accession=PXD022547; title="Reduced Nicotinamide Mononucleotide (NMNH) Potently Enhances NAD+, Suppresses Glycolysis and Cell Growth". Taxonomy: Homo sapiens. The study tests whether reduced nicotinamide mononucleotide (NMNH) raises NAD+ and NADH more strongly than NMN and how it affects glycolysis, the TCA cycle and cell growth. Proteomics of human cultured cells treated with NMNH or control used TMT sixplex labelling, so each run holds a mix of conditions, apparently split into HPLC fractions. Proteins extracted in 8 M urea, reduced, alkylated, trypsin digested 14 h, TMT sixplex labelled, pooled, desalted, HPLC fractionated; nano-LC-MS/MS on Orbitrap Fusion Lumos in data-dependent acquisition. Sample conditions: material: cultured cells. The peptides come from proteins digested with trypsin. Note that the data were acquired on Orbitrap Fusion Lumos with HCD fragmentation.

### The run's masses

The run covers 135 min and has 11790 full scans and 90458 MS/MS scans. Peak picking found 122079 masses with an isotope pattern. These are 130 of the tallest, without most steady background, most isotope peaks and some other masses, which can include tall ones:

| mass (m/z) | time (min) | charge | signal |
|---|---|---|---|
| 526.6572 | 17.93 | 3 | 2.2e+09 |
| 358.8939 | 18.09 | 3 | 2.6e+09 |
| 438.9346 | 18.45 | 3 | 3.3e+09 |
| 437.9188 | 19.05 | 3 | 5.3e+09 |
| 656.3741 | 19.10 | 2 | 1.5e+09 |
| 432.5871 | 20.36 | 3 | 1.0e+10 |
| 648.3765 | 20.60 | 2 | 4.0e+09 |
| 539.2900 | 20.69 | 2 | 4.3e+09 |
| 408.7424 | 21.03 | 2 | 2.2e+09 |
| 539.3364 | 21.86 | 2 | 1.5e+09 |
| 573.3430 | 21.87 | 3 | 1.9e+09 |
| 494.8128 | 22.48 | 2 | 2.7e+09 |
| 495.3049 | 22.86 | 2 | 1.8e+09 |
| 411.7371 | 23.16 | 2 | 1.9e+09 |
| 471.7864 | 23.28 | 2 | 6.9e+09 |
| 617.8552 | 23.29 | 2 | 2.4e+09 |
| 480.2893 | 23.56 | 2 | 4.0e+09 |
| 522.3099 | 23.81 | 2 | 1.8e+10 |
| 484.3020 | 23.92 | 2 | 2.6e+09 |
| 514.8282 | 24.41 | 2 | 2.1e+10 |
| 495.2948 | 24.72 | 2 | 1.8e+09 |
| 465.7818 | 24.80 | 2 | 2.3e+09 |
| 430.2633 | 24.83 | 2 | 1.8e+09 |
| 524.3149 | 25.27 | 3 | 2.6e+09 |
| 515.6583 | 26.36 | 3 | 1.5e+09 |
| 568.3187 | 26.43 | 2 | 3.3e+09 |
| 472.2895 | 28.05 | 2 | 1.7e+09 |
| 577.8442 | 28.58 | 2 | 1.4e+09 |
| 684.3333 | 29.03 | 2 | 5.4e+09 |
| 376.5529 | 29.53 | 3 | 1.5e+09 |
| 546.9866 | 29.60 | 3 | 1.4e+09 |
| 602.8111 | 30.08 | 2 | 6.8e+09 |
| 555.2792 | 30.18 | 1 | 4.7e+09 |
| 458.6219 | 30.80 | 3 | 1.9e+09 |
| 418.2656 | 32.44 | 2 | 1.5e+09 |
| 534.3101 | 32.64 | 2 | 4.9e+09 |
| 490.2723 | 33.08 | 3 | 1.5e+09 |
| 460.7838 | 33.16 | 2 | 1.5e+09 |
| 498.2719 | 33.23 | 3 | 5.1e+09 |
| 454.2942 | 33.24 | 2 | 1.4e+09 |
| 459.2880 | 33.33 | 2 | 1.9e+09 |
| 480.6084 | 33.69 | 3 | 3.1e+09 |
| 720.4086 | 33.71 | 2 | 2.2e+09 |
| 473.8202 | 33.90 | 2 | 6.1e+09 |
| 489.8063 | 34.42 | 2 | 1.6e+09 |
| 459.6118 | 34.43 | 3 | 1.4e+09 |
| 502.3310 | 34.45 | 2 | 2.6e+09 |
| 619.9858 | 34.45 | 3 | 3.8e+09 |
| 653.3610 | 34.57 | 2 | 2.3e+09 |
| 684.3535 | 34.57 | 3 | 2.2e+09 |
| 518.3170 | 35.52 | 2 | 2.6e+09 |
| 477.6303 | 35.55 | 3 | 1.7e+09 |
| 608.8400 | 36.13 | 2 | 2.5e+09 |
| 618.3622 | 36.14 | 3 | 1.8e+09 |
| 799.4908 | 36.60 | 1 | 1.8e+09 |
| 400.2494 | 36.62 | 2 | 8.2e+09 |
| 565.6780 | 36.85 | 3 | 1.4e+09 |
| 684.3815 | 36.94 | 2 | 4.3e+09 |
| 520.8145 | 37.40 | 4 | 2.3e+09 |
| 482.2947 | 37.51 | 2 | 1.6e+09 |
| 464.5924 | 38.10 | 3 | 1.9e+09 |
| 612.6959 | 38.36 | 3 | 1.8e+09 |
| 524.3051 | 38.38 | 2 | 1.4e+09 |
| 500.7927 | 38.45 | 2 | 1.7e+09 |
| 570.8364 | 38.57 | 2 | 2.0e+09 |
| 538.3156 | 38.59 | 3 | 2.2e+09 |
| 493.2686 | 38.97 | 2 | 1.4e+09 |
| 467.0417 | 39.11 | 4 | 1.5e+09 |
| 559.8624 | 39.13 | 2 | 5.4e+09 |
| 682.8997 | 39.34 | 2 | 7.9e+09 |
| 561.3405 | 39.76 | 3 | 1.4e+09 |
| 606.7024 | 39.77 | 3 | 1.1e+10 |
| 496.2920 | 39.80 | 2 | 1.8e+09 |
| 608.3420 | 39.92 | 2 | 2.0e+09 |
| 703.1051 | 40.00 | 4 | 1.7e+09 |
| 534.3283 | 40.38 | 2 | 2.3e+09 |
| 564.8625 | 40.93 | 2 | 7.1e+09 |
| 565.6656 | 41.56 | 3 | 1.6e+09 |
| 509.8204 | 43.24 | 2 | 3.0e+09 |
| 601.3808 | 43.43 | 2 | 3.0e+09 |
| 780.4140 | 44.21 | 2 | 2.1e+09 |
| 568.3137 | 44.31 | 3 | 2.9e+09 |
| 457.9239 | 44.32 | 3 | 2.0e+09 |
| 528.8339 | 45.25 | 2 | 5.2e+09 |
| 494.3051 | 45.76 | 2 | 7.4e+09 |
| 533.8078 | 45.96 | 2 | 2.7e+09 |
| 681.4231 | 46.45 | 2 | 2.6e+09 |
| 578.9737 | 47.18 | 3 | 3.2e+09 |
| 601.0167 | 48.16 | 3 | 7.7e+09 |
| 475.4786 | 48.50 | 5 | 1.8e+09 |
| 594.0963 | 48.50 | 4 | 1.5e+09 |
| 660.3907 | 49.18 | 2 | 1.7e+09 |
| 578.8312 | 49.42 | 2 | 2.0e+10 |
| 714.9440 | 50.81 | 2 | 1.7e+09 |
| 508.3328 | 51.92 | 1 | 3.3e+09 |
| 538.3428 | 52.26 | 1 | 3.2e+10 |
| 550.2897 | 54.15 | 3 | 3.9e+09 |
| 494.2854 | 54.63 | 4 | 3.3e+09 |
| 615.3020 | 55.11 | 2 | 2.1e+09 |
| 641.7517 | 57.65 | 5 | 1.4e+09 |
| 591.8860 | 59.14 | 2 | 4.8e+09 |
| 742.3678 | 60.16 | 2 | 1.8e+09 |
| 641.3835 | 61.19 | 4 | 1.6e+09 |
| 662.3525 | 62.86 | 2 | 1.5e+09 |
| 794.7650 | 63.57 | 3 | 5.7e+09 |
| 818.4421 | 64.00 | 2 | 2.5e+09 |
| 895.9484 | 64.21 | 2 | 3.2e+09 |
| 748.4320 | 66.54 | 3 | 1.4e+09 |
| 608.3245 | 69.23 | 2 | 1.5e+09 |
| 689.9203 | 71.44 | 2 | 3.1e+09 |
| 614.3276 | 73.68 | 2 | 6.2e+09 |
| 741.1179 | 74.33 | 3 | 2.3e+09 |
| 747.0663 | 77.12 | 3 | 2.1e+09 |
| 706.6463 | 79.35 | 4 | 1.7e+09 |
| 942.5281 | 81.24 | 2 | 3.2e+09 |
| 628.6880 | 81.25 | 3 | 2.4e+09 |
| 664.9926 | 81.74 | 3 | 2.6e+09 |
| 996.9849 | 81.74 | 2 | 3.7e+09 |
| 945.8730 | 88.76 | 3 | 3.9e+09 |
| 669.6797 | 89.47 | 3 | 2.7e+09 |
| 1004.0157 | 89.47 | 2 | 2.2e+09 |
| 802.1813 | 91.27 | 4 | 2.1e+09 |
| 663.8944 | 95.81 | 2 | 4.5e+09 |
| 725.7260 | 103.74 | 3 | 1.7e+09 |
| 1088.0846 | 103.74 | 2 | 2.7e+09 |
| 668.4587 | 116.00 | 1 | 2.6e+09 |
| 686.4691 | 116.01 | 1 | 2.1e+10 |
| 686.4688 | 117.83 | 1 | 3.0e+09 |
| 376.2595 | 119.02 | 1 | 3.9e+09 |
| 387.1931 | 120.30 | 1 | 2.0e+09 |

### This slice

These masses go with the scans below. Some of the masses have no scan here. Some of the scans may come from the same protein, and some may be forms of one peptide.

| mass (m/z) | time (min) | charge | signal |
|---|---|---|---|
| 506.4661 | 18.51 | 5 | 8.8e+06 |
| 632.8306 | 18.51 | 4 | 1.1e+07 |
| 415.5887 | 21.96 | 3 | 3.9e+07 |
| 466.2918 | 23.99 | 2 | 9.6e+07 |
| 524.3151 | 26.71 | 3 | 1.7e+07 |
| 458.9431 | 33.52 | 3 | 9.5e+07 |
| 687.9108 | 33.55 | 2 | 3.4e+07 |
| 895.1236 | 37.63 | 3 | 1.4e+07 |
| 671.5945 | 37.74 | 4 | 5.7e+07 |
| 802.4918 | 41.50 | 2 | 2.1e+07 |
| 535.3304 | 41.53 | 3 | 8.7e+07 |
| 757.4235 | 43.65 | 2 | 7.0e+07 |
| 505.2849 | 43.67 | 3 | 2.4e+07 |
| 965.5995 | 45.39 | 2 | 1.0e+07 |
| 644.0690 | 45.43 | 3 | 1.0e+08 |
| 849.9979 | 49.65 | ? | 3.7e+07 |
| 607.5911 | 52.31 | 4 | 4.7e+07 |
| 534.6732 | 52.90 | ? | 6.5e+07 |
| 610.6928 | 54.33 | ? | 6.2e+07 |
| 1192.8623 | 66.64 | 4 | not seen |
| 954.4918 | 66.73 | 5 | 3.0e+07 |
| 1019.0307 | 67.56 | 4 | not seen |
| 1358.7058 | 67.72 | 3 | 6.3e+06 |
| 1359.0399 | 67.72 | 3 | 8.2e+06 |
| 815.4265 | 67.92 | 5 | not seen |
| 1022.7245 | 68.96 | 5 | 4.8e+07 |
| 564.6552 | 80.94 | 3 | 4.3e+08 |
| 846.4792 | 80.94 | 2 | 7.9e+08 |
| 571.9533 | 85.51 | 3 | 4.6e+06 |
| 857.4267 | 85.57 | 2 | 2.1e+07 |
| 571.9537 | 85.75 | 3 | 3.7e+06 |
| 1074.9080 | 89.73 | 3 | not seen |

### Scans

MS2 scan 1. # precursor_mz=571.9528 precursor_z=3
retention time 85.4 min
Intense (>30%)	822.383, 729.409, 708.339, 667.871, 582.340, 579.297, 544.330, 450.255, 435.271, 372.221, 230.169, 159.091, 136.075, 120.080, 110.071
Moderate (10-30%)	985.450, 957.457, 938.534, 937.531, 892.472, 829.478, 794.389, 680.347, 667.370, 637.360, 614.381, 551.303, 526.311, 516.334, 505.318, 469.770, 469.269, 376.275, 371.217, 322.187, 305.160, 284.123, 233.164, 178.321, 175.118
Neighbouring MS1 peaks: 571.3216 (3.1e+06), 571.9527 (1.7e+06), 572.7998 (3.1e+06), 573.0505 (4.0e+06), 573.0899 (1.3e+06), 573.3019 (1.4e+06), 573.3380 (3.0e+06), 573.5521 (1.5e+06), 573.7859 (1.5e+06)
What each peak is: 175.118 y1 +R; 322.187 y2 +F; 435.271 y3 +I; 582.340 y4 +F; 729.409 y5 +F; 892.472 y6 +Y; 450.255 b2 +(tmt)-GY; 579.297 b3 +E; 708.339 b4 +E; 822.383 b5 +N; 985.450 b6 +Y; 305.160 y2-17; 551.303 a3; 680.347 a4; 794.389 a5; 957.457 a6; 120.080 imm. F; 136.075 imm. Y; 230.169 tag ion
Assignment: (tmt)-GYEENYFFIFR - 0.99

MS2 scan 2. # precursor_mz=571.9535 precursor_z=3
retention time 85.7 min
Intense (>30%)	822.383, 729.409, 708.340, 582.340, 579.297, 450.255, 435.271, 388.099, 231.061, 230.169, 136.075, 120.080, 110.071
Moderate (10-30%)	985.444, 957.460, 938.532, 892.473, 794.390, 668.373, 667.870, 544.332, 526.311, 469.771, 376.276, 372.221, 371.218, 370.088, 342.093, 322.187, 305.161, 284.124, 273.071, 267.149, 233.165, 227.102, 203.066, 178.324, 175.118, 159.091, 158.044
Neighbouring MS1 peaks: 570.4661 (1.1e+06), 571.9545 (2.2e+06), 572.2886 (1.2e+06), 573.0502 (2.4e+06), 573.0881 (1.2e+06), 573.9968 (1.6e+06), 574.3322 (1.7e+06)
Same precursor as scan 1 and at about the same time. Shared peaks include that scan's b5, b6, y1, y2, y3, y4, y5 and y6.
What each peak is: 175.118 y1 +R; 322.187 y2 +F; 435.271 y3 +I; 582.340 y4 +F; 729.409 y5 +F; 892.473 y6 +Y; 450.255 b2 +(tmt)-GY; 579.297 b3 +E; 708.340 b4 +E; 822.383 b5 +N; 985.444 b6 +Y; 305.161 y2-17; 794.390 a5; 120.080 imm. F; 136.075 imm. Y; 230.169 tag ion
Assignment: (tmt)-GYEENYFFIFR - 0.99

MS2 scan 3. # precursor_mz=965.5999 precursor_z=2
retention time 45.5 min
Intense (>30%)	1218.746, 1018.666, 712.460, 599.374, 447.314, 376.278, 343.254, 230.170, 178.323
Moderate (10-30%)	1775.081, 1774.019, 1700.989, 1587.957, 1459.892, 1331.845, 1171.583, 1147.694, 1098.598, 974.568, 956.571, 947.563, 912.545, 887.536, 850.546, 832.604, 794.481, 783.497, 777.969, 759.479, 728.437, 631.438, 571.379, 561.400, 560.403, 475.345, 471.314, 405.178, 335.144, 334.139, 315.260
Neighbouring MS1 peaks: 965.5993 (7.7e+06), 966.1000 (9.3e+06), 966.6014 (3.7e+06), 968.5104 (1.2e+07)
What each peak is: 376.278 y1 +K(tmt); 475.345 y2 +V; 832.604 y3 +K(tmt); 1018.666 y5 +GE; 1147.694 y6 +E; 1218.746 y7 +A; 1331.845 y8 +I; 1459.892 y9 +Q; 1587.957 y10 +Q; 794.481 y10(2+); 343.254 b1 +(tmt)-I; 471.314 b2 +Q; 599.374 b3 +Q; 712.460 b4 +I; 783.497 b5 +A; 912.545 b6 +E; 1098.598 b8 +GE; 728.437 b9(2+) +K(tmt); 777.969 b10(2+) +V; 315.260 a1; 571.379 a3; 230.170 tag ion
Assignment: (tmt)-IQQIAEGEK(tmt)VK(tmt) - 0.99

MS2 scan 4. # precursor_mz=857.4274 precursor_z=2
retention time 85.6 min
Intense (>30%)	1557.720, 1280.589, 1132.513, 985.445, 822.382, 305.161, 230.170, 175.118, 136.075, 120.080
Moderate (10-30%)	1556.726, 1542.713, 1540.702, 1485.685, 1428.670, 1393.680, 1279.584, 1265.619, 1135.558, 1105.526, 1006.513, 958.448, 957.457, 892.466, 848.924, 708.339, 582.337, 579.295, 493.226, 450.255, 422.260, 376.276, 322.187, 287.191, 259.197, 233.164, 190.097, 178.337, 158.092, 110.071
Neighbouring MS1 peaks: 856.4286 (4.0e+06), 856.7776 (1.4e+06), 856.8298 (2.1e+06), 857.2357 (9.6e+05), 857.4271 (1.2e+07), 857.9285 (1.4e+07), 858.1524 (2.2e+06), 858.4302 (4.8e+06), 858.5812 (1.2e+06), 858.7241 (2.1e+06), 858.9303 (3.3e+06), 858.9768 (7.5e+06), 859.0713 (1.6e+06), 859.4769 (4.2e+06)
Same neutral mass as scan 2, in a different charge state and at about the same time. Shared peaks include scan 2's b3, b4, b5, b6, y1, y2, y4 and y6.
What each peak is: 175.118 y1 +R; 322.187 y2 +F; 582.337 y4 +FI; 892.466 y6 +YF; 1006.513 y7 +N; 1135.558 y8 +E; 287.191 b1 +(tmt)-G; 450.255 b2 +Y; 579.295 b3 +E; 708.339 b4 +E; 822.382 b5 +N; 985.445 b6 +Y; 1132.513 b7 +F; 1279.584 b8 +F; 158.092 y1-17; 305.161 y2-17; 259.197 a1; 422.260 a2; 957.457 a6; 120.080 imm. F; 136.075 imm. Y; 230.170 tag ion; 1280.589 b8 iso1
Assignment: (tmt)-GYEENYFFIFR - 0.99

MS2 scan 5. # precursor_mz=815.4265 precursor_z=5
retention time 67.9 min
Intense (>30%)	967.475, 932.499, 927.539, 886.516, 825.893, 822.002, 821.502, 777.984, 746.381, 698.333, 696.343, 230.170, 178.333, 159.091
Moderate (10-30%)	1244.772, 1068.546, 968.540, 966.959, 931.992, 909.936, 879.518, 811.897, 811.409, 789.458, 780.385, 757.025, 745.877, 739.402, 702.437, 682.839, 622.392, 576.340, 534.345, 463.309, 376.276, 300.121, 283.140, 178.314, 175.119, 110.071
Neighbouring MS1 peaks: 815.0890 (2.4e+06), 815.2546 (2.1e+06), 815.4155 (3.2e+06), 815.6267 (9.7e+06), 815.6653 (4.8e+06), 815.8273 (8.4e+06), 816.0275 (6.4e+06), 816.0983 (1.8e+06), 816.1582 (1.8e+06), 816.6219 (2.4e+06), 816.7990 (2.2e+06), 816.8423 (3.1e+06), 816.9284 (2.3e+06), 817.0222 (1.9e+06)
What each peak is: 376.276 y1 +K(tmt); 463.309 y2 +S; 534.345 y3 +A; 702.437 y5 +PA; 789.458 y6 +S; 886.516 y7 +P; 622.392 y8(2+) +K(tmt); 777.984 y11(2+) +PTI; 821.502 y12(2+) +S; 927.539 y14(2+) +PD; 576.340 b3 +(tmt)-AFQ; 739.402 b4 +Y; 1068.546 b7 +VET; 696.343 b10(2+) +HGE; 745.877 b11(2+) +V; 825.893 b12(2+) +C(cam); 909.936 b14(2+) +PA; 966.959 b15(2+) +N; 283.140 PAN internal; 300.121 PDS internal; 110.071 imm. H; 159.091 imm. W; 230.170 tag ion; 822.002 y12(2+) iso1
Assignment: (tmt)-AFQYVETHGEVC(cam)PANWTPDSPTIK(tmt)PSPAASK(tmt) - 0.99

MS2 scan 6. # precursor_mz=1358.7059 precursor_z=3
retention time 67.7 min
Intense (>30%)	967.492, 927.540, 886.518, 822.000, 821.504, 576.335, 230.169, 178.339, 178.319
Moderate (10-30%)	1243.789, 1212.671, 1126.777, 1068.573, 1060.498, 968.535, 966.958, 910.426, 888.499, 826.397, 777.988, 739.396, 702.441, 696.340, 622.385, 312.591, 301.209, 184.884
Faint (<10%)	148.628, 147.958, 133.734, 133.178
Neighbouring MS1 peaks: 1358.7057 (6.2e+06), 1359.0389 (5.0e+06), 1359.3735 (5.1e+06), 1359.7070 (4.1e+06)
What each peak is: 702.441 y5; 886.518 y7 +PS; 1243.789 y8 +K(tmt); 622.385 y8(2+); 777.988 y11(2+) +PTI; 821.504 y12(2+) +S; 927.540 y14(2+) +PD; 301.209 b1 +(tmt)-A; 576.335 b3 +FQ; 739.396 b4 +Y; 967.492 b6 +VE; 1068.573 b7 +T; 696.340 b10(2+) +HGE; 966.958 b15(2+); 230.169 tag ion; 822.000 y12(2+) iso1
Assignment: (tmt)-AFQYVETHGEVC(cam)PANWTPDSPTIK(tmt)PSPAASK(tmt) as its M+1 isotope - 0.90

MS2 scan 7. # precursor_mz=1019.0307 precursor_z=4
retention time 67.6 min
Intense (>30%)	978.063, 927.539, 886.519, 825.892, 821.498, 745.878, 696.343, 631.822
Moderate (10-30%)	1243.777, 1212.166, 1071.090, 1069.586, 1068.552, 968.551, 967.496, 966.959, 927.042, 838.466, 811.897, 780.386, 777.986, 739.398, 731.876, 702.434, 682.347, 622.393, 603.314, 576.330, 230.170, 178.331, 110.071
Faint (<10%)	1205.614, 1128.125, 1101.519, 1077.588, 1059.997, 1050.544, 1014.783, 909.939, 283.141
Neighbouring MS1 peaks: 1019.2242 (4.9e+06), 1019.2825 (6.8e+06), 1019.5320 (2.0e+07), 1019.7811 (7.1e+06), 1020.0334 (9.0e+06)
The same neutral mass as scan 5, at another charge and at about the same time. Shared peaks include that scan's b14(2+), b15(2+), y5, y7, y8(2+), y11(2+), y12(2+) and y14(2+).
What each peak is: 702.434 y5; 886.519 y7 +PS; 1243.777 y8 +K(tmt); 622.393 y8(2+); 777.986 y11(2+) +PTI; 821.498 y12(2+) +S; 927.539 y14(2+) +PD; 978.063 y15(2+) +T; 1128.125 y17(2+) +NW; 1212.166 y19(2+) +PA; 576.330 b3 +(tmt)-AFQ; 739.398 b4 +Y; 838.466 b5 +V; 1068.552 b7 +ET; 1205.614 b8 +H; 603.314 b8(2+); 631.822 b9(2+) +G; 696.343 b10(2+) +E; 745.878 b11(2+) +V; 825.892 b12(2+) +C(cam); 909.939 b14(2+) +PA; 966.959 b15(2+) +N; 1059.997 b16(2+) +W; 1050.544 b7-18; 1101.519 b17-18(2+); 1014.783 prec-17(4+); 283.141 PAN internal; 110.071 imm. H; 230.170 tag ion
Assignment: (tmt)-AFQYVETHGEVC(cam)PANWTPDSPTIK(tmt)PSPAASK(tmt) - 0.99

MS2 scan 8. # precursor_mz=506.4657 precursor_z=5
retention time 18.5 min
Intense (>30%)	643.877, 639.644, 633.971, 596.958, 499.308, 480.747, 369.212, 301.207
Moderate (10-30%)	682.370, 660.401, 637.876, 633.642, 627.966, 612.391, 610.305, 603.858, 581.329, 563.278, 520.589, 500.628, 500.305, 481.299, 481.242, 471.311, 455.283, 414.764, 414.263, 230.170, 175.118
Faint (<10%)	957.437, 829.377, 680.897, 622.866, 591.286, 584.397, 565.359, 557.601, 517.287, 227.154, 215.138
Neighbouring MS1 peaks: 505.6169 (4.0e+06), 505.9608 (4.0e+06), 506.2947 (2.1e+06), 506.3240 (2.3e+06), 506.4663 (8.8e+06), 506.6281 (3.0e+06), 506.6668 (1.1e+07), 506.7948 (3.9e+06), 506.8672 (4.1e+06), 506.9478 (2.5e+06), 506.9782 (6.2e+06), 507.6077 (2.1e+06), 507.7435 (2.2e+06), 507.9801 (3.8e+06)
What each peak is: 175.118 y1 +R; 610.305 y5; 480.747 y8(2+) +GHR; 520.589 y13(3+); 563.278 y14(3+) +Q; 596.958 y15(3+) +T; 639.644 y16(3+) +Q; 301.207 b1 +(tmt)-A; 499.308 b3 +PT; 612.391 b4 +I; 481.299 b3-18; 471.311 a3; 584.397 a4; 215.138 TI internal; 230.170 tag ion
Assignment: (tmt)-APTIQTQAQREDGHRPNSHR - 0.90

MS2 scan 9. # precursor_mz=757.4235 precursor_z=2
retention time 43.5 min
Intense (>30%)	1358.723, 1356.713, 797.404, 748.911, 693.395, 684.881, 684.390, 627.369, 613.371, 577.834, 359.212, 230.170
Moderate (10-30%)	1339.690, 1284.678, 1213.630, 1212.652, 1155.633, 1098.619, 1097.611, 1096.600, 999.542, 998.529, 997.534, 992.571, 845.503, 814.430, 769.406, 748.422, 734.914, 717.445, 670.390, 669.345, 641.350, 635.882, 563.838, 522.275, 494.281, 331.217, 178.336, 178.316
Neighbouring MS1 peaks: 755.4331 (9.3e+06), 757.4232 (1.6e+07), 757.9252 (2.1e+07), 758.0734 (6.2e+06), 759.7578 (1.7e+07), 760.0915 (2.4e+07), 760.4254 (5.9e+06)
What each peak is: 717.445 y4; 845.503 y5 +Q; 992.571 y6 +F; 1155.633 y7 +Y; 359.212 b1 +(tmt)-E; 522.275 b2 +Y; 669.345 b3 +F; 797.404 b4 +Q; 577.834 b5(2+) +K(tmt); 627.369 b6(2+) +V; 684.390 b7(2+) +N; 331.217 a1; 494.281 a2; 641.350 a3; 769.406 a4; 748.422 prec-18(2+); 748.911 prec-17(2+); 230.170 tag ion
Assignment: (tmt)-EYFQK(tmt)VNQ - 0.99

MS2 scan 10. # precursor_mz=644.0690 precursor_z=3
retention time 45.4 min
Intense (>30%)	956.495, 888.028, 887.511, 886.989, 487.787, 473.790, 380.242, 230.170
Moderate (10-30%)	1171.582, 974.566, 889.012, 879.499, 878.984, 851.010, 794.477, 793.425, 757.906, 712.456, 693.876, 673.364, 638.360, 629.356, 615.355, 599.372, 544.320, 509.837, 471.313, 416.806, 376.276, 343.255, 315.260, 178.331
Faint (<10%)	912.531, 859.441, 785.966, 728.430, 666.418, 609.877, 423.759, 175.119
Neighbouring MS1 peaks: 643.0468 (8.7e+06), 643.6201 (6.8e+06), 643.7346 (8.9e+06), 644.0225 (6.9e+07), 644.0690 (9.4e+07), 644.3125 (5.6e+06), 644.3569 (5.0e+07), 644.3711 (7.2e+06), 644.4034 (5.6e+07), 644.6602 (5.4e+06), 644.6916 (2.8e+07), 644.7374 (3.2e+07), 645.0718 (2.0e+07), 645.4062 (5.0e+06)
Same neutral mass as scan 3, at another charge and at about the same time. Recurring here: scan 3's b1, b2, b3, b4, b6, b9(2+), y1 and y10(2+).
What each peak is: 376.276 y1 +K(tmt); 416.806 y3(2+) +K(tmt)V; 509.837 y5(2+) +GE; 609.877 y7(2+) +AE; 666.418 y8(2+) +I; 794.477 y10(2+) +QQ; 343.255 b1 +(tmt)-I; 471.313 b2 +Q; 599.372 b3 +Q; 712.456 b4 +I; 912.531 b6 +AE; 728.430 b9(2+) +GEK(tmt); 785.966 y10-17(2+); 315.260 a1; 230.170 tag ion
Assignment: (tmt)-IQQIAEGEK(tmt)VK(tmt) - 0.99

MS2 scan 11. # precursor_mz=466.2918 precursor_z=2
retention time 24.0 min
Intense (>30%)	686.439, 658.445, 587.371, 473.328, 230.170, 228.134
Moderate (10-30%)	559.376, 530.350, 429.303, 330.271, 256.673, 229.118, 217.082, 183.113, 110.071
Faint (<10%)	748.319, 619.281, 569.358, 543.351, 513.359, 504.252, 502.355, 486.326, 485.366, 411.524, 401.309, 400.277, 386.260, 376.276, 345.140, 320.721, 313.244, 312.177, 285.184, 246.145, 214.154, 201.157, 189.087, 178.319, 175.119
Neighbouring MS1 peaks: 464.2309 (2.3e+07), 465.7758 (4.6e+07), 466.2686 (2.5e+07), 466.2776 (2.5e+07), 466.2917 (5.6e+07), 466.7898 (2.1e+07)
What each peak is: 246.145 y2 +QV; 429.303 b2 +K(tmt)A; 530.350 b3 +T; 587.371 b4 +G; 686.439 b5 +V; 228.134 y2-18; 229.118 y2-17; 569.358 b4-18; 285.184 b4-18(2+); 330.271 a1; 401.309 a2; 502.355 a3; 559.376 a4; 658.445 a5; 230.170 tag ion
Assignment: K(tmt)ATGVQV - 0.35; another sequence or form - 0.65

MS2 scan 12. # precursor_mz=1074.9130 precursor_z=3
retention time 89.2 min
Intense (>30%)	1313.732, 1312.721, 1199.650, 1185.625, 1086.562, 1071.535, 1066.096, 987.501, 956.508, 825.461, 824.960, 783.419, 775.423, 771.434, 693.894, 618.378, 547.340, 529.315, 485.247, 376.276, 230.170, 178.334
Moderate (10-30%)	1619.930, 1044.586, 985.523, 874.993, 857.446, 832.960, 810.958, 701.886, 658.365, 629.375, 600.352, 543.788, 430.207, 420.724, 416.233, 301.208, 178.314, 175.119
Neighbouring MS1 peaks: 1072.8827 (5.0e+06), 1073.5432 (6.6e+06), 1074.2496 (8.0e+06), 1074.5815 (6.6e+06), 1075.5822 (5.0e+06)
What each peak is: none made
Assignment: no confident match

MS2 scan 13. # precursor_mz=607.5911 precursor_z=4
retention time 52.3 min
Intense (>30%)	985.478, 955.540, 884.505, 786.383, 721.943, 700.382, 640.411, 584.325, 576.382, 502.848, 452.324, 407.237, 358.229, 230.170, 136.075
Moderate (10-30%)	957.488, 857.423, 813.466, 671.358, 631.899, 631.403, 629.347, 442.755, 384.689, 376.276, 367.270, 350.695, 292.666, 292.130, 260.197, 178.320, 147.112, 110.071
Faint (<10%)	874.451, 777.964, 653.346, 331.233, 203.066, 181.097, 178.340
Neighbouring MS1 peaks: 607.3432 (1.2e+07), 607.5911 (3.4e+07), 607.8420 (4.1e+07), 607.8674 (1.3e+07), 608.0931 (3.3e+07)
What each peak is: 376.276 y1 +K(tmt); 367.270 y2(2+) +K(tmt); 452.324 y4(2+) +GI; 502.848 y5(2+) +T; 576.382 y6(2+) +F; 640.411 y7(2+) +Q; 721.943 y8(2+) +Y; 358.229 b2 +(tmt)-AG; 584.325 b4 +PE; 671.358 b5 +S; 786.383 b6 +D; 857.423 b7 +A; 985.478 b8 +Q; 631.403 y7-18(2+); 631.899 y7-17(2+); 653.346 b5-18; 957.488 a8; 203.066 SD internal; 292.130 QY internal; 136.075 imm. Y; 230.170 tag ion
Assignment: (tmt)-AGPESDAQYQFTGIK(tmt)K(tmt) - 0.99

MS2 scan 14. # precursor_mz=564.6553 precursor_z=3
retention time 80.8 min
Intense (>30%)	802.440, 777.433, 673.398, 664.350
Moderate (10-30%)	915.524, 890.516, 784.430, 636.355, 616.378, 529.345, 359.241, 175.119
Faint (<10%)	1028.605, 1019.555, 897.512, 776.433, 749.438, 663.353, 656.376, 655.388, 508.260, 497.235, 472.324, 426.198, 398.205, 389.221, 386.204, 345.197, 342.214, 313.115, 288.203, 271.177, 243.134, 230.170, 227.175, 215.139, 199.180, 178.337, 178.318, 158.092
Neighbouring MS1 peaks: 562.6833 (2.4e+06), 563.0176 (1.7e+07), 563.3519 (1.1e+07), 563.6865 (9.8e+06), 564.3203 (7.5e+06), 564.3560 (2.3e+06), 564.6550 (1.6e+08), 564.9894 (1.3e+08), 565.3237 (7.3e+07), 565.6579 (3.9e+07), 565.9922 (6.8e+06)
What each peak is: 175.119 y1 +R; 288.203 y2 +L; 359.241 y3 +A; 472.324 y4 +L; 529.345 y5 +G; 616.378 y6 +S; 673.398 y7 +G; 802.440 y8 +E; 915.524 y9 +L; 1028.605 y10 +L; 345.197 b1 +(tmt)-D; 508.260 b2 +Y; 664.350 b4 +GV; 777.433 b5 +L; 890.516 b6 +L; 1019.555 b7 +E; 158.092 y1-17; 271.177 y2-17; 342.214 y3-17; 655.388 y7-18; 656.376 y7-17; 784.430 y8-18; 897.512 y9-18; 636.355 a4; 749.438 a5; 199.180 LL-28 internal; 215.139 LE-28 internal; 227.175 LL internal; 243.134 LE internal; 230.170 tag ion
Assignment: (tmt)-DYGVLLEGSGLALR - 0.99

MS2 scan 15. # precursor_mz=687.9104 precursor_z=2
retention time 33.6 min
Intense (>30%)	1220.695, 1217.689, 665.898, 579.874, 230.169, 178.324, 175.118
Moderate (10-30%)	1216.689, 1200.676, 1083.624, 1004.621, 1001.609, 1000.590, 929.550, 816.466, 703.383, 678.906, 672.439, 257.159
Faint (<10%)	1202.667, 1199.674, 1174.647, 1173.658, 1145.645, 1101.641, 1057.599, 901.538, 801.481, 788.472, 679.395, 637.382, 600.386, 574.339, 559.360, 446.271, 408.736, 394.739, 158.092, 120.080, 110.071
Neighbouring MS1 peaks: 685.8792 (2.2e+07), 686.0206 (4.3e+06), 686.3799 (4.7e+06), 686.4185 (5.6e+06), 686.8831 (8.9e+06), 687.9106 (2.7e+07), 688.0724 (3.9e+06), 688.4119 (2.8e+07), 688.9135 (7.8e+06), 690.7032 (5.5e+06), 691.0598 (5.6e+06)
What each peak is: 175.118 y1 +R; 446.271 y4 +ATV; 559.360 y5 +I; 672.439 y6 +L; 801.481 y7 +E; 579.874 y8(2+) +K(tmt); 637.382 y9(2+) +D; 574.339 b3 +TDK(tmt); 703.383 b4 +E; 816.466 b5 +L; 408.736 b5(2+); 929.550 b6 +I; 1000.590 b7 +A; 1101.641 b8 +T; 158.092 y1-17; 257.159 y2-17; 1083.624 b8-18; 788.472 a5; 678.906 prec-18(2+); 679.395 prec-17(2+); 230.169 tag ion
Assignment: TDK(tmt)ELIATVR - 0.99

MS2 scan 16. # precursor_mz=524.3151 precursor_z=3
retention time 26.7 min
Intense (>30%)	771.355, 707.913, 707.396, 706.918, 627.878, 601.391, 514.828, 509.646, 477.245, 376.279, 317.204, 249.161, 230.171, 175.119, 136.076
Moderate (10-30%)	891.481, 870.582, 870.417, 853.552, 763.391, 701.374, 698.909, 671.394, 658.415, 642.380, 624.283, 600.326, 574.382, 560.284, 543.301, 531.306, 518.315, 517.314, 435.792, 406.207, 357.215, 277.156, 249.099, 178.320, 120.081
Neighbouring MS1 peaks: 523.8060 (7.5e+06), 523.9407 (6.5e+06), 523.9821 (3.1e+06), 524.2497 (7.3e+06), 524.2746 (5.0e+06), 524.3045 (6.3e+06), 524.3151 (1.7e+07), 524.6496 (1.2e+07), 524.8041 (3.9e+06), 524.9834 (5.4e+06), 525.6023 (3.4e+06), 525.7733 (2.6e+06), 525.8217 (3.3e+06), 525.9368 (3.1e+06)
What each peak is: 175.119 y1 +R; 870.582 y5; 435.792 y5(2+); 514.828 y7(2+) +GT; 627.878 y9(2+) +PE; 317.204 b1 +(tmt)-S; 543.301 b3 +PE; 600.326 b4 +G; 701.374 b5 +T; 642.380 b8(2+) +PQK(tmt); 698.909 b9(2+) +I; 853.552 y5-17; 518.315 prec-18(3+); 230.171 tag ion
Assignment: (tmt)-SPEGTPQK(tmt)IR - 0.99

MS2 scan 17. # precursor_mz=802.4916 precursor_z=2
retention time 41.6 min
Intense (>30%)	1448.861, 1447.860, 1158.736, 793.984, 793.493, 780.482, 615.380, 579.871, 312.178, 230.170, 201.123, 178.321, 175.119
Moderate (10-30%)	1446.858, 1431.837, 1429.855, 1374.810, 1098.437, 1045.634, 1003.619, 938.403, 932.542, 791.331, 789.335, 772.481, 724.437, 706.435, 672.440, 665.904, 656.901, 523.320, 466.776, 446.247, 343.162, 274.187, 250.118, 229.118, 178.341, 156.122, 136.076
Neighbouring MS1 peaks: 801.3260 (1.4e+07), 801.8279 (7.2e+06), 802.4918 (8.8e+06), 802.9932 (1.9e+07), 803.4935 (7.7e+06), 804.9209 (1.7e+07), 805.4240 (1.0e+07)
Compared with scan 15, this peptide measures about 229.16 Da heavier. Shared peaks include that scan's y1 and y6. Shifted by that mass, divided by the ion's charge: scan 15's b4 to 932.542, b5 to 1045.634, b5(2+) to 523.320, b6 to 1158.736.
What each peak is: 175.119 y1 +R; 274.187 y2 +V; 672.440 y6; 446.247 b2 +(tmt)-TD; 932.542 b4 +K(tmt)E; 1045.634 b5 +L; 523.320 b5(2+); 1158.736 b6 +I; 579.871 b6(2+); 615.380 b7(2+) +A; 665.904 b8(2+) +T; 1429.855 b9 +V; 656.901 b8-18(2+); 706.435 b9-18(2+); 793.493 prec-18(2+); 793.984 prec-17(2+); 201.123 TV internal; 230.170 tag ion
Assignment: (tmt)-TDK(tmt)ELIATVR - 0.99

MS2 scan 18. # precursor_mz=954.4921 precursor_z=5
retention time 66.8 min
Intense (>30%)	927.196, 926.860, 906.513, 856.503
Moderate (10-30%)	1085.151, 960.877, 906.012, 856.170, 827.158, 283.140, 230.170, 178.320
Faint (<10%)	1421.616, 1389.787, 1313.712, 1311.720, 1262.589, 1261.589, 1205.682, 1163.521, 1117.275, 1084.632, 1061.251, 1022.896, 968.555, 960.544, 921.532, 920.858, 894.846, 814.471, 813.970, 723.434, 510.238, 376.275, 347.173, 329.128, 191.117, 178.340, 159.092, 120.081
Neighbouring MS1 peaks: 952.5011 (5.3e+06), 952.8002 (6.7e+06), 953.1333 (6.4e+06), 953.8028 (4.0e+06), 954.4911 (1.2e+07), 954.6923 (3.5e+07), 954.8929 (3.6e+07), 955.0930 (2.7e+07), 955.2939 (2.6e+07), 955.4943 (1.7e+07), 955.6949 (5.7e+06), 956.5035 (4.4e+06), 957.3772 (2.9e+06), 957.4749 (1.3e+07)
What each peak is: 376.275 y1 +K(tmt); 814.471 y4 +YFQ; 813.970 y10(2+); 906.012 y12(2+) +PS; 1084.632 y13(2+) +K(tmt); 723.434 y13(3+); 827.158 y16(3+) +PTI; 856.170 y17(3+) +S; 1389.787 y19(2+) +PD; 926.860 y19(3+); 960.544 y20(3+) +T; 347.173 b3 +AFQ; 510.238 b4 +Y; 1261.589 b11; 1421.616 b12 +C(cam); 191.117 a2; 283.140 PAN internal; 329.128 C(cam)PA internal; 120.081 imm. F; 159.092 imm. W; 230.170 tag ion; 856.503 y17(3+) iso1; 906.513 y12(2+) iso1; 927.196 y19(3+) iso1; 960.877 y20(3+) iso1; 1262.589 b11 iso1
Assignment: AFQYVETHGEVC(cam)PANWTPDSPTIK(tmt)PSPAASK(tmt)EYFQK(tmt) - 0.90

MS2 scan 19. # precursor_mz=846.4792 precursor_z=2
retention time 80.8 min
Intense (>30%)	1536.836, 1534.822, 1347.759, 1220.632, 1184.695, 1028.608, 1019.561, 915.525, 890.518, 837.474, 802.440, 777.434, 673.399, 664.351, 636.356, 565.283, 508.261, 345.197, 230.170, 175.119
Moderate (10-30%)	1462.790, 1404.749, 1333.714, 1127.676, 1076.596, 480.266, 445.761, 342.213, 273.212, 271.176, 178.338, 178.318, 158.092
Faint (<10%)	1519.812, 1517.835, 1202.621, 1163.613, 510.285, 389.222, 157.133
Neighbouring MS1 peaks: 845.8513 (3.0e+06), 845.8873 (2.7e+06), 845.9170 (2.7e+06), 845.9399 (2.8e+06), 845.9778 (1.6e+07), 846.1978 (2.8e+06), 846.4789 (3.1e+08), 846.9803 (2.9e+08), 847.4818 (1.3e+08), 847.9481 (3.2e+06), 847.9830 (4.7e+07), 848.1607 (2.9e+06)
The same neutral mass as scan 14, in a different charge state and at about the same time. Recurring here: that scan's b5, b6, b7, y1, y7, y8, y9 and y10.
What each peak is: 175.119 y1 +R; 673.399 y7; 802.440 y8 +E; 915.525 y9 +L; 1028.608 y10 +L; 1127.676 y11 +V; 1184.695 y12 +G; 1347.759 y13 +Y; 345.197 b1 +(tmt)-D; 508.261 b2 +Y; 565.283 b3 +G; 664.351 b4 +V; 777.434 b5 +L; 890.518 b6 +L; 1019.561 b7 +E; 1163.613 b9 +GS; 1220.632 b10 +G; 1333.714 b11 +L; 1404.749 b12 +A; 1517.835 b13 +L; 158.092 y1-17; 271.176 y2-17; 342.213 y3-17; 1202.621 b10-18; 480.266 a2; 636.356 a4; 837.474 prec-18(2+); 230.170 tag ion
Assignment: (tmt)-DYGVLLEGSGLALR - 0.99

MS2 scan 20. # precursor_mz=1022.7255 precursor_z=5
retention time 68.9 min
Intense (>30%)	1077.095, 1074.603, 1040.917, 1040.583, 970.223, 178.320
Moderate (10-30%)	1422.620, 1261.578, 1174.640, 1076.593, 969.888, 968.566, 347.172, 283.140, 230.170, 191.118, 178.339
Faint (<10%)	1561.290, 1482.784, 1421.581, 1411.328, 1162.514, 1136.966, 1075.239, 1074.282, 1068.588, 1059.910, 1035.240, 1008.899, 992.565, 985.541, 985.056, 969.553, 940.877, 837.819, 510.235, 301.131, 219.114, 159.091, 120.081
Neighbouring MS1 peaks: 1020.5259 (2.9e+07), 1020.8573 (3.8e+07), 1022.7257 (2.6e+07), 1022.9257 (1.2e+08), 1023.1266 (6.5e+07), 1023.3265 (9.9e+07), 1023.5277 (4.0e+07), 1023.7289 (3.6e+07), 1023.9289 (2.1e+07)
Against scan 18, the neutral mass is about 341.17 Da heavier. The peaks in common include that scan's b3, b4 and b11. Shifted by that mass, divided by the ion's charge: scan 18's y12(2+) to 1076.593 (y15(2+) here), y16(3+) to 940.877 (y19(3+) here), y17(3+) to 969.888 (y20(3+) here), y19(3+) to 1040.583 (y22(3+) here).
What each peak is: 992.565 y6; 1076.593 y15(2+); 940.877 y19(3+); 969.888 y20(3+) +S; 1040.583 y22(3+) +PD; 219.114 b2 +AF; 347.172 b3 +Q; 510.235 b4 +Y; 1162.514 b10; 1261.578 b11 +V; 191.118 a2; 283.140 PAN internal; 120.081 imm. F; 159.091 imm. W; 230.170 tag ion; 970.223 y20(3+) iso1; 1040.917 y22(3+) iso1; 1077.095 y15(2+) iso1
Assignment: AFQYVETHGEVC(cam)PANWTPDSPTIK(tmt)PSPAASK(tmt)EYFQK(tmt)VNQ - 0.90

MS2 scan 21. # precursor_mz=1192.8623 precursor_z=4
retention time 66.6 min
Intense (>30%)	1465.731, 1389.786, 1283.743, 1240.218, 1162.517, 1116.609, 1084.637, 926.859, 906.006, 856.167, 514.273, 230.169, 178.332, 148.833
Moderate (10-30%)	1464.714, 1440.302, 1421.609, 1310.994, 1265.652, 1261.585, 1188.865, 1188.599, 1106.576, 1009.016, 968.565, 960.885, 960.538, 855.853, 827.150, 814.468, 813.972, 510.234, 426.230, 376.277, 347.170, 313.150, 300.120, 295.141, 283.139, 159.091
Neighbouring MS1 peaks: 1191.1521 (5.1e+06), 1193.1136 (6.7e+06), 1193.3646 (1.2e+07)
Same neutral mass as scan 18, at another charge and at about the same time. The peaks in common include that scan's y10(2+), y12(2+), y13(2+), y16(3+), y17(3+), y19(2+), y19(3+) and y20(3+).
What each peak is: 376.277 y1 +K(tmt); 814.468 y4 +YFQ; 813.972 y10(2+); 906.006 y12(2+) +PS; 1084.637 y13(2+) +K(tmt); 1240.218 y16(2+) +PTI; 827.150 y16(3+); 1283.743 y17(2+) +S; 856.167 y17(3+); 1389.786 y19(2+) +PD; 926.859 y19(3+); 1440.302 y20(2+) +T; 960.538 y20(3+); 1116.609 y24(3+); 347.170 b3 +AFQ; 510.234 b4 +Y; 1162.517 b10; 1261.585 b11 +V; 1421.609 b12 +C(cam); 1188.599 prec-17(4+); 283.139 PAN internal; 300.120 PDS internal; 159.091 imm. W; 230.169 tag ion
Assignment: AFQYVETHGEVC(cam)PANWTPDSPTIK(tmt)PSPAASK(tmt)EYFQK(tmt) - 0.90

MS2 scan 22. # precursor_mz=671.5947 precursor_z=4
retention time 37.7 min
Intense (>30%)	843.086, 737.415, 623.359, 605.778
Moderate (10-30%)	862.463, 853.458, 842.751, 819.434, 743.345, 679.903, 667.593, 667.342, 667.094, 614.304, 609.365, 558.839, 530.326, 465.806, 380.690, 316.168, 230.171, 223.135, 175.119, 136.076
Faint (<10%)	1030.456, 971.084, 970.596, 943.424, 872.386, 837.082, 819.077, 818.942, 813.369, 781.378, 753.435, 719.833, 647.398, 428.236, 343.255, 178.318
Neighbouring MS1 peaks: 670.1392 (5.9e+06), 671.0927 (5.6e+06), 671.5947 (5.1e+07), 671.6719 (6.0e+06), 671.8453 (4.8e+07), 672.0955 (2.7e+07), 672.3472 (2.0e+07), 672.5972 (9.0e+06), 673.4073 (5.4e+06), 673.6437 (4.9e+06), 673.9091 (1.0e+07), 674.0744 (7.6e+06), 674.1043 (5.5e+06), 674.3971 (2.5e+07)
What each peak is: 175.119 y1 +R; 223.135 y3(2+) +NR; 316.168 y5(2+) +GE; 380.690 y6(2+) +E; 605.778 y10(2+); 719.833 y12(2+) +ID; 343.255 b1 +(tmt)-L; 465.806 b4(2+) +K(tmt)TE; 530.326 b5(2+) +E; 558.839 b6(2+) +G; 623.359 b7(2+) +E; 679.903 b8(2+) +I; 737.415 b9(2+) +D; 818.942 b10(2+) +Y; 862.463 b11(2+) +S; 837.082 b18(3+); 428.236 y3-17; 614.304 y5-17; 743.345 y6-17; 872.386 y7-17; 943.424 y8-17; 1030.456 y9-17; 853.458 b11-18(2+); 667.094 prec-18(4+); 667.342 prec-17(4+); 136.076 imm. Y; 230.171 tag ion; 667.593 prec-17(4+) iso1
Assignment: (tmt)-LK(tmt)TEEGEIDYSAEEGENRR - 0.99

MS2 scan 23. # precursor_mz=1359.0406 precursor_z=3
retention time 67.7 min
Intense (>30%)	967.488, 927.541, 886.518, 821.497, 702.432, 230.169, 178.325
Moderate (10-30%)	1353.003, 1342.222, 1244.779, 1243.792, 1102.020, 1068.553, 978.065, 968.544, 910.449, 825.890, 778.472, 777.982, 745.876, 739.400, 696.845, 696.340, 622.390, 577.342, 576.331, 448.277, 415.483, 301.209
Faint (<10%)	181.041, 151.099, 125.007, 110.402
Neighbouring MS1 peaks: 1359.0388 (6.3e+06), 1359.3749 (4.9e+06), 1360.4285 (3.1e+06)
What each peak is: 702.432 y5; 886.518 y7 +PS; 1243.792 y8 +K(tmt); 622.390 y8(2+); 777.982 y11(2+) +PTI; 821.497 y12(2+) +S; 927.541 y14(2+) +PD; 978.065 y15(2+) +T; 301.209 b1 +(tmt)-A; 448.277 b2 +F; 576.331 b3 +Q; 739.400 b4 +Y; 1068.553 b7 +VET; 696.340 b10(2+) +HGE; 745.876 b11(2+) +V; 825.890 b12(2+) +C(cam); 1102.020 b17-17(2+); 230.169 tag ion; 696.845 b10(2+) iso1
Assignment: (tmt)-AFQYVETHGEVC(cam)PANWTPDSPTIK(tmt)PSPAASK(tmt) as its M+2 isotope - 0.98

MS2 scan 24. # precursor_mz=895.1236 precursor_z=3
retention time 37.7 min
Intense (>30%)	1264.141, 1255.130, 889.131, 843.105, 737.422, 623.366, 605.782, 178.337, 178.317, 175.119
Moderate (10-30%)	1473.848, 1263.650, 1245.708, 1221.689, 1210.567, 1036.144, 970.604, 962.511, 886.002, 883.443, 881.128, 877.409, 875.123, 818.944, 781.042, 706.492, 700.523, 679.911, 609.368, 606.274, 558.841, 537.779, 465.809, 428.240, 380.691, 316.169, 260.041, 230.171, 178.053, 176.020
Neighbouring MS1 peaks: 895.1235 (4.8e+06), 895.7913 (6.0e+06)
The same neutral mass as scan 22, in a different charge state and at about the same time. Recurring here: scan 22's b7(2+), b8(2+), b9(2+), b10(2+), y1, y5(2+), y6(2+) and y10(2+).
What each peak is: 175.119 y1 +R; 316.169 y5(2+); 380.691 y6(2+) +E; 1210.567 y10; 605.782 y10(2+); 877.409 y15(2+); 700.523 b2 +(tmt)-LK(tmt); 465.809 b4(2+) +TE; 558.841 b6(2+) +EG; 1245.708 b7 +E; 623.366 b7(2+); 679.911 b8(2+) +I; 1473.848 b9 +D; 737.422 b9(2+); 818.944 b10(2+) +Y; 962.511 b13(2+) +SAE; 1255.130 b18(2+); 428.240 y3-17; 889.131 prec-18(3+); 230.171 tag ion
Assignment: (tmt)-LK(tmt)TEEGEIDYSAEEGENRR - 0.99

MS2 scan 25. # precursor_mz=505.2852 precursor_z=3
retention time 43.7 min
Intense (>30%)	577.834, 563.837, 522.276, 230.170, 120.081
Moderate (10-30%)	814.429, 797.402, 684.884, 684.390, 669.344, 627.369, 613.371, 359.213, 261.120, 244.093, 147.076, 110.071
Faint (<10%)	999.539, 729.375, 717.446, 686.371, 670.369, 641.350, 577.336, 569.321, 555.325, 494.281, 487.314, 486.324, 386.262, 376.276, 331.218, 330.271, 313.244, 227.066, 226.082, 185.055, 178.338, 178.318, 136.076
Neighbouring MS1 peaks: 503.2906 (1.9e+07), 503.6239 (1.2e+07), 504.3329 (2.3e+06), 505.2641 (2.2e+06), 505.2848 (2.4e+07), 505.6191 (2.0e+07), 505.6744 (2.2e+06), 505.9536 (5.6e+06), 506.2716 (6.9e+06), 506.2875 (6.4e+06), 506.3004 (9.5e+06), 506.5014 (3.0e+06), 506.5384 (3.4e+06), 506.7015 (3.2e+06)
Same neutral mass as scan 9, at another charge and at about the same time. Shared peaks include scan 9's b1, b2, b3, b4, b5(2+), b6(2+), b7(2+) and y4.
What each peak is: 147.076 y1 +Q; 261.120 y2 +N; 717.446 y4 +K(tmt)V; 359.213 b1 +(tmt)-E; 522.276 b2 +Y; 669.344 b3 +F; 797.402 b4 +Q; 577.834 b5(2+) +K(tmt); 627.369 b6(2+) +V; 684.390 b7(2+) +N; 244.093 y2-17; 569.321 b5-17(2+); 331.218 a1; 494.281 a2; 641.350 a3; 486.324 QK(tmt) internal; 120.081 imm. F; 136.076 imm. Y; 230.170 tag ion
Assignment: (tmt)-EYFQK(tmt)VNQ - 0.99

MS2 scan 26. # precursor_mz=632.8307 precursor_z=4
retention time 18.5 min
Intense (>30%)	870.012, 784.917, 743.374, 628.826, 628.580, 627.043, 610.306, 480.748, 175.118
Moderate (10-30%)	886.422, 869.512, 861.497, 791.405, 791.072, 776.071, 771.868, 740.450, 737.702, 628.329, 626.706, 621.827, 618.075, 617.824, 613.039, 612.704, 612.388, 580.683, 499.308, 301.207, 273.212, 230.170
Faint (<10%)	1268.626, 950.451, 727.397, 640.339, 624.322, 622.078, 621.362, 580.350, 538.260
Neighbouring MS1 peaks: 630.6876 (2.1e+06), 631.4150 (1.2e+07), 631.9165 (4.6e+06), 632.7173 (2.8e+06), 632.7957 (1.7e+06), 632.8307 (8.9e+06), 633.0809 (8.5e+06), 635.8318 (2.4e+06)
Same neutral mass as scan 8, in a different charge state and at about the same time. The peaks in common include scan 8's b1, b3, b4, y1, y5 and y8(2+).
What each peak is: 175.118 y1 +R; 610.306 y5; 480.748 y8(2+) +GHR; 538.260 y9(2+) +D; 743.374 y19(3+); 301.207 b1 +(tmt)-A; 499.308 b3 +PT; 612.388 b4 +I; 740.450 b5 +Q; 727.397 b11(2+); 784.917 b12(2+) +D; 640.339 b15(3+) +GHR; 771.868 y13-17(2+); 950.451 y16-17(2+); 273.212 a1; 628.329 prec-18(4+); 628.580 prec-17(4+); 230.170 tag ion; 628.826 prec-17(4+) iso1
Assignment: (tmt)-APTIQTQAQREDGHRPNSHR - 0.90

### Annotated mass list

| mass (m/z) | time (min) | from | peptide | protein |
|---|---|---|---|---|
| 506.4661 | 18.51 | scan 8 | (tmt)-APTIQTQAQREDGHRPNSHR | PAF1 |
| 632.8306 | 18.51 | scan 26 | (tmt)-APTIQTQAQREDGHRPNSHR | PAF1 |
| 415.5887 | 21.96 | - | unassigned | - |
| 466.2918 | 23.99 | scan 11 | K(tmt)ATGVQV (only a guess) | FLOT2, if the peptide is right |
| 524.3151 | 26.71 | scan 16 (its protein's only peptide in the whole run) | (tmt)-SPEGTPQK(tmt)IR | ZC3HC1 (rests on one peptide) |
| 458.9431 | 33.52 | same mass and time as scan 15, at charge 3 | TDK(tmt)ELIATVR | FLOT2 |
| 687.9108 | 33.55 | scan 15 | TDK(tmt)ELIATVR | FLOT2 |
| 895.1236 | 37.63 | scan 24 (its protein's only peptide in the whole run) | (tmt)-LK(tmt)TEEGEIDYSAEEGENRR | HNRNPLL (rests on one peptide) |
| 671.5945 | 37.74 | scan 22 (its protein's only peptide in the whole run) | (tmt)-LK(tmt)TEEGEIDYSAEEGENRR | HNRNPLL (rests on one peptide) |
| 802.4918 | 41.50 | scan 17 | (tmt)-TDK(tmt)ELIATVR | FLOT2 |
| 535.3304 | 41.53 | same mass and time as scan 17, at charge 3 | (tmt)-TDK(tmt)ELIATVR | FLOT2 |
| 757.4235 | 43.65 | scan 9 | (tmt)-EYFQK(tmt)VNQ | PRDX3 |
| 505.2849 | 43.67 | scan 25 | (tmt)-EYFQK(tmt)VNQ | PRDX3 |
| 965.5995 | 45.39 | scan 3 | (tmt)-IQQIAEGEK(tmt)VK(tmt) | FLOT2 |
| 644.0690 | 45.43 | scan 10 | (tmt)-IQQIAEGEK(tmt)VK(tmt) | FLOT2 |
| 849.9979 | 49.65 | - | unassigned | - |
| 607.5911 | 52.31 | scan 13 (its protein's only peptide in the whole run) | (tmt)-AGPESDAQYQFTGIK(tmt)K(tmt) | ATP5MK (rests on one peptide) |
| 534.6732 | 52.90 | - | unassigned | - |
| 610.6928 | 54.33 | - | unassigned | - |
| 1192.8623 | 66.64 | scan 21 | AFQYVETHGEVC(cam)PANWTPDSPTIK(tmt)PSPAASK(tmt)EYFQK(tmt) | PRDX3 |
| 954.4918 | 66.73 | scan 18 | AFQYVETHGEVC(cam)PANWTPDSPTIK(tmt)PSPAASK(tmt)EYFQK(tmt) | PRDX3 |
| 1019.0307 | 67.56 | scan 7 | (tmt)-AFQYVETHGEVC(cam)PANWTPDSPTIK(tmt)PSPAASK(tmt) | PRDX3 |
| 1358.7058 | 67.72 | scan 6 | (tmt)-AFQYVETHGEVC(cam)PANWTPDSPTIK(tmt)PSPAASK(tmt) as its M+1 isotope | PRDX3 |
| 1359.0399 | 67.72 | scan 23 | (tmt)-AFQYVETHGEVC(cam)PANWTPDSPTIK(tmt)PSPAASK(tmt) as its M+2 isotope | PRDX3 |
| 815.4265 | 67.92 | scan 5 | (tmt)-AFQYVETHGEVC(cam)PANWTPDSPTIK(tmt)PSPAASK(tmt) | PRDX3 |
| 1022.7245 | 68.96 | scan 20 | AFQYVETHGEVC(cam)PANWTPDSPTIK(tmt)PSPAASK(tmt)EYFQK(tmt)VNQ | PRDX3 |
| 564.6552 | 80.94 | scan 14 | (tmt)-DYGVLLEGSGLALR | PRDX3 |
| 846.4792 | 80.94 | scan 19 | (tmt)-DYGVLLEGSGLALR | PRDX3 |
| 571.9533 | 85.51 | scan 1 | (tmt)-GYEENYFFIFR | PAF1 |
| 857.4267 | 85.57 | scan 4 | (tmt)-GYEENYFFIFR | PAF1 |
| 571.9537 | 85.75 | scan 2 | (tmt)-GYEENYFFIFR | PAF1 |
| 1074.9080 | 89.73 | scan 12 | unassigned | - |

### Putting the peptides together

- Scans 1, 2, 4, 8 and 26: 2 peptides of RNA polymerase II-associated factor 1 homolog (PAF1, Q8N7H5). These scans cover residues 2-21 and 306-316 of its 531 residues.
- Scans 3, 10, 15 and 17: 2 peptides of Flotillin-2 (FLOT2, Q14254). These scans cover residues 278-287 and 297-307 of its 428 residues. Scan 11 may belong here too.
- Scans 5, 6, 7, 9, 14, 18, 19, 20, 21, 23 and 25: 5 peptides of Thioredoxin-dependent peroxide reductase, mitochondrial (PRDX3, P30048). These scans cover residues 171-184 and 218-256 of its 256 residues.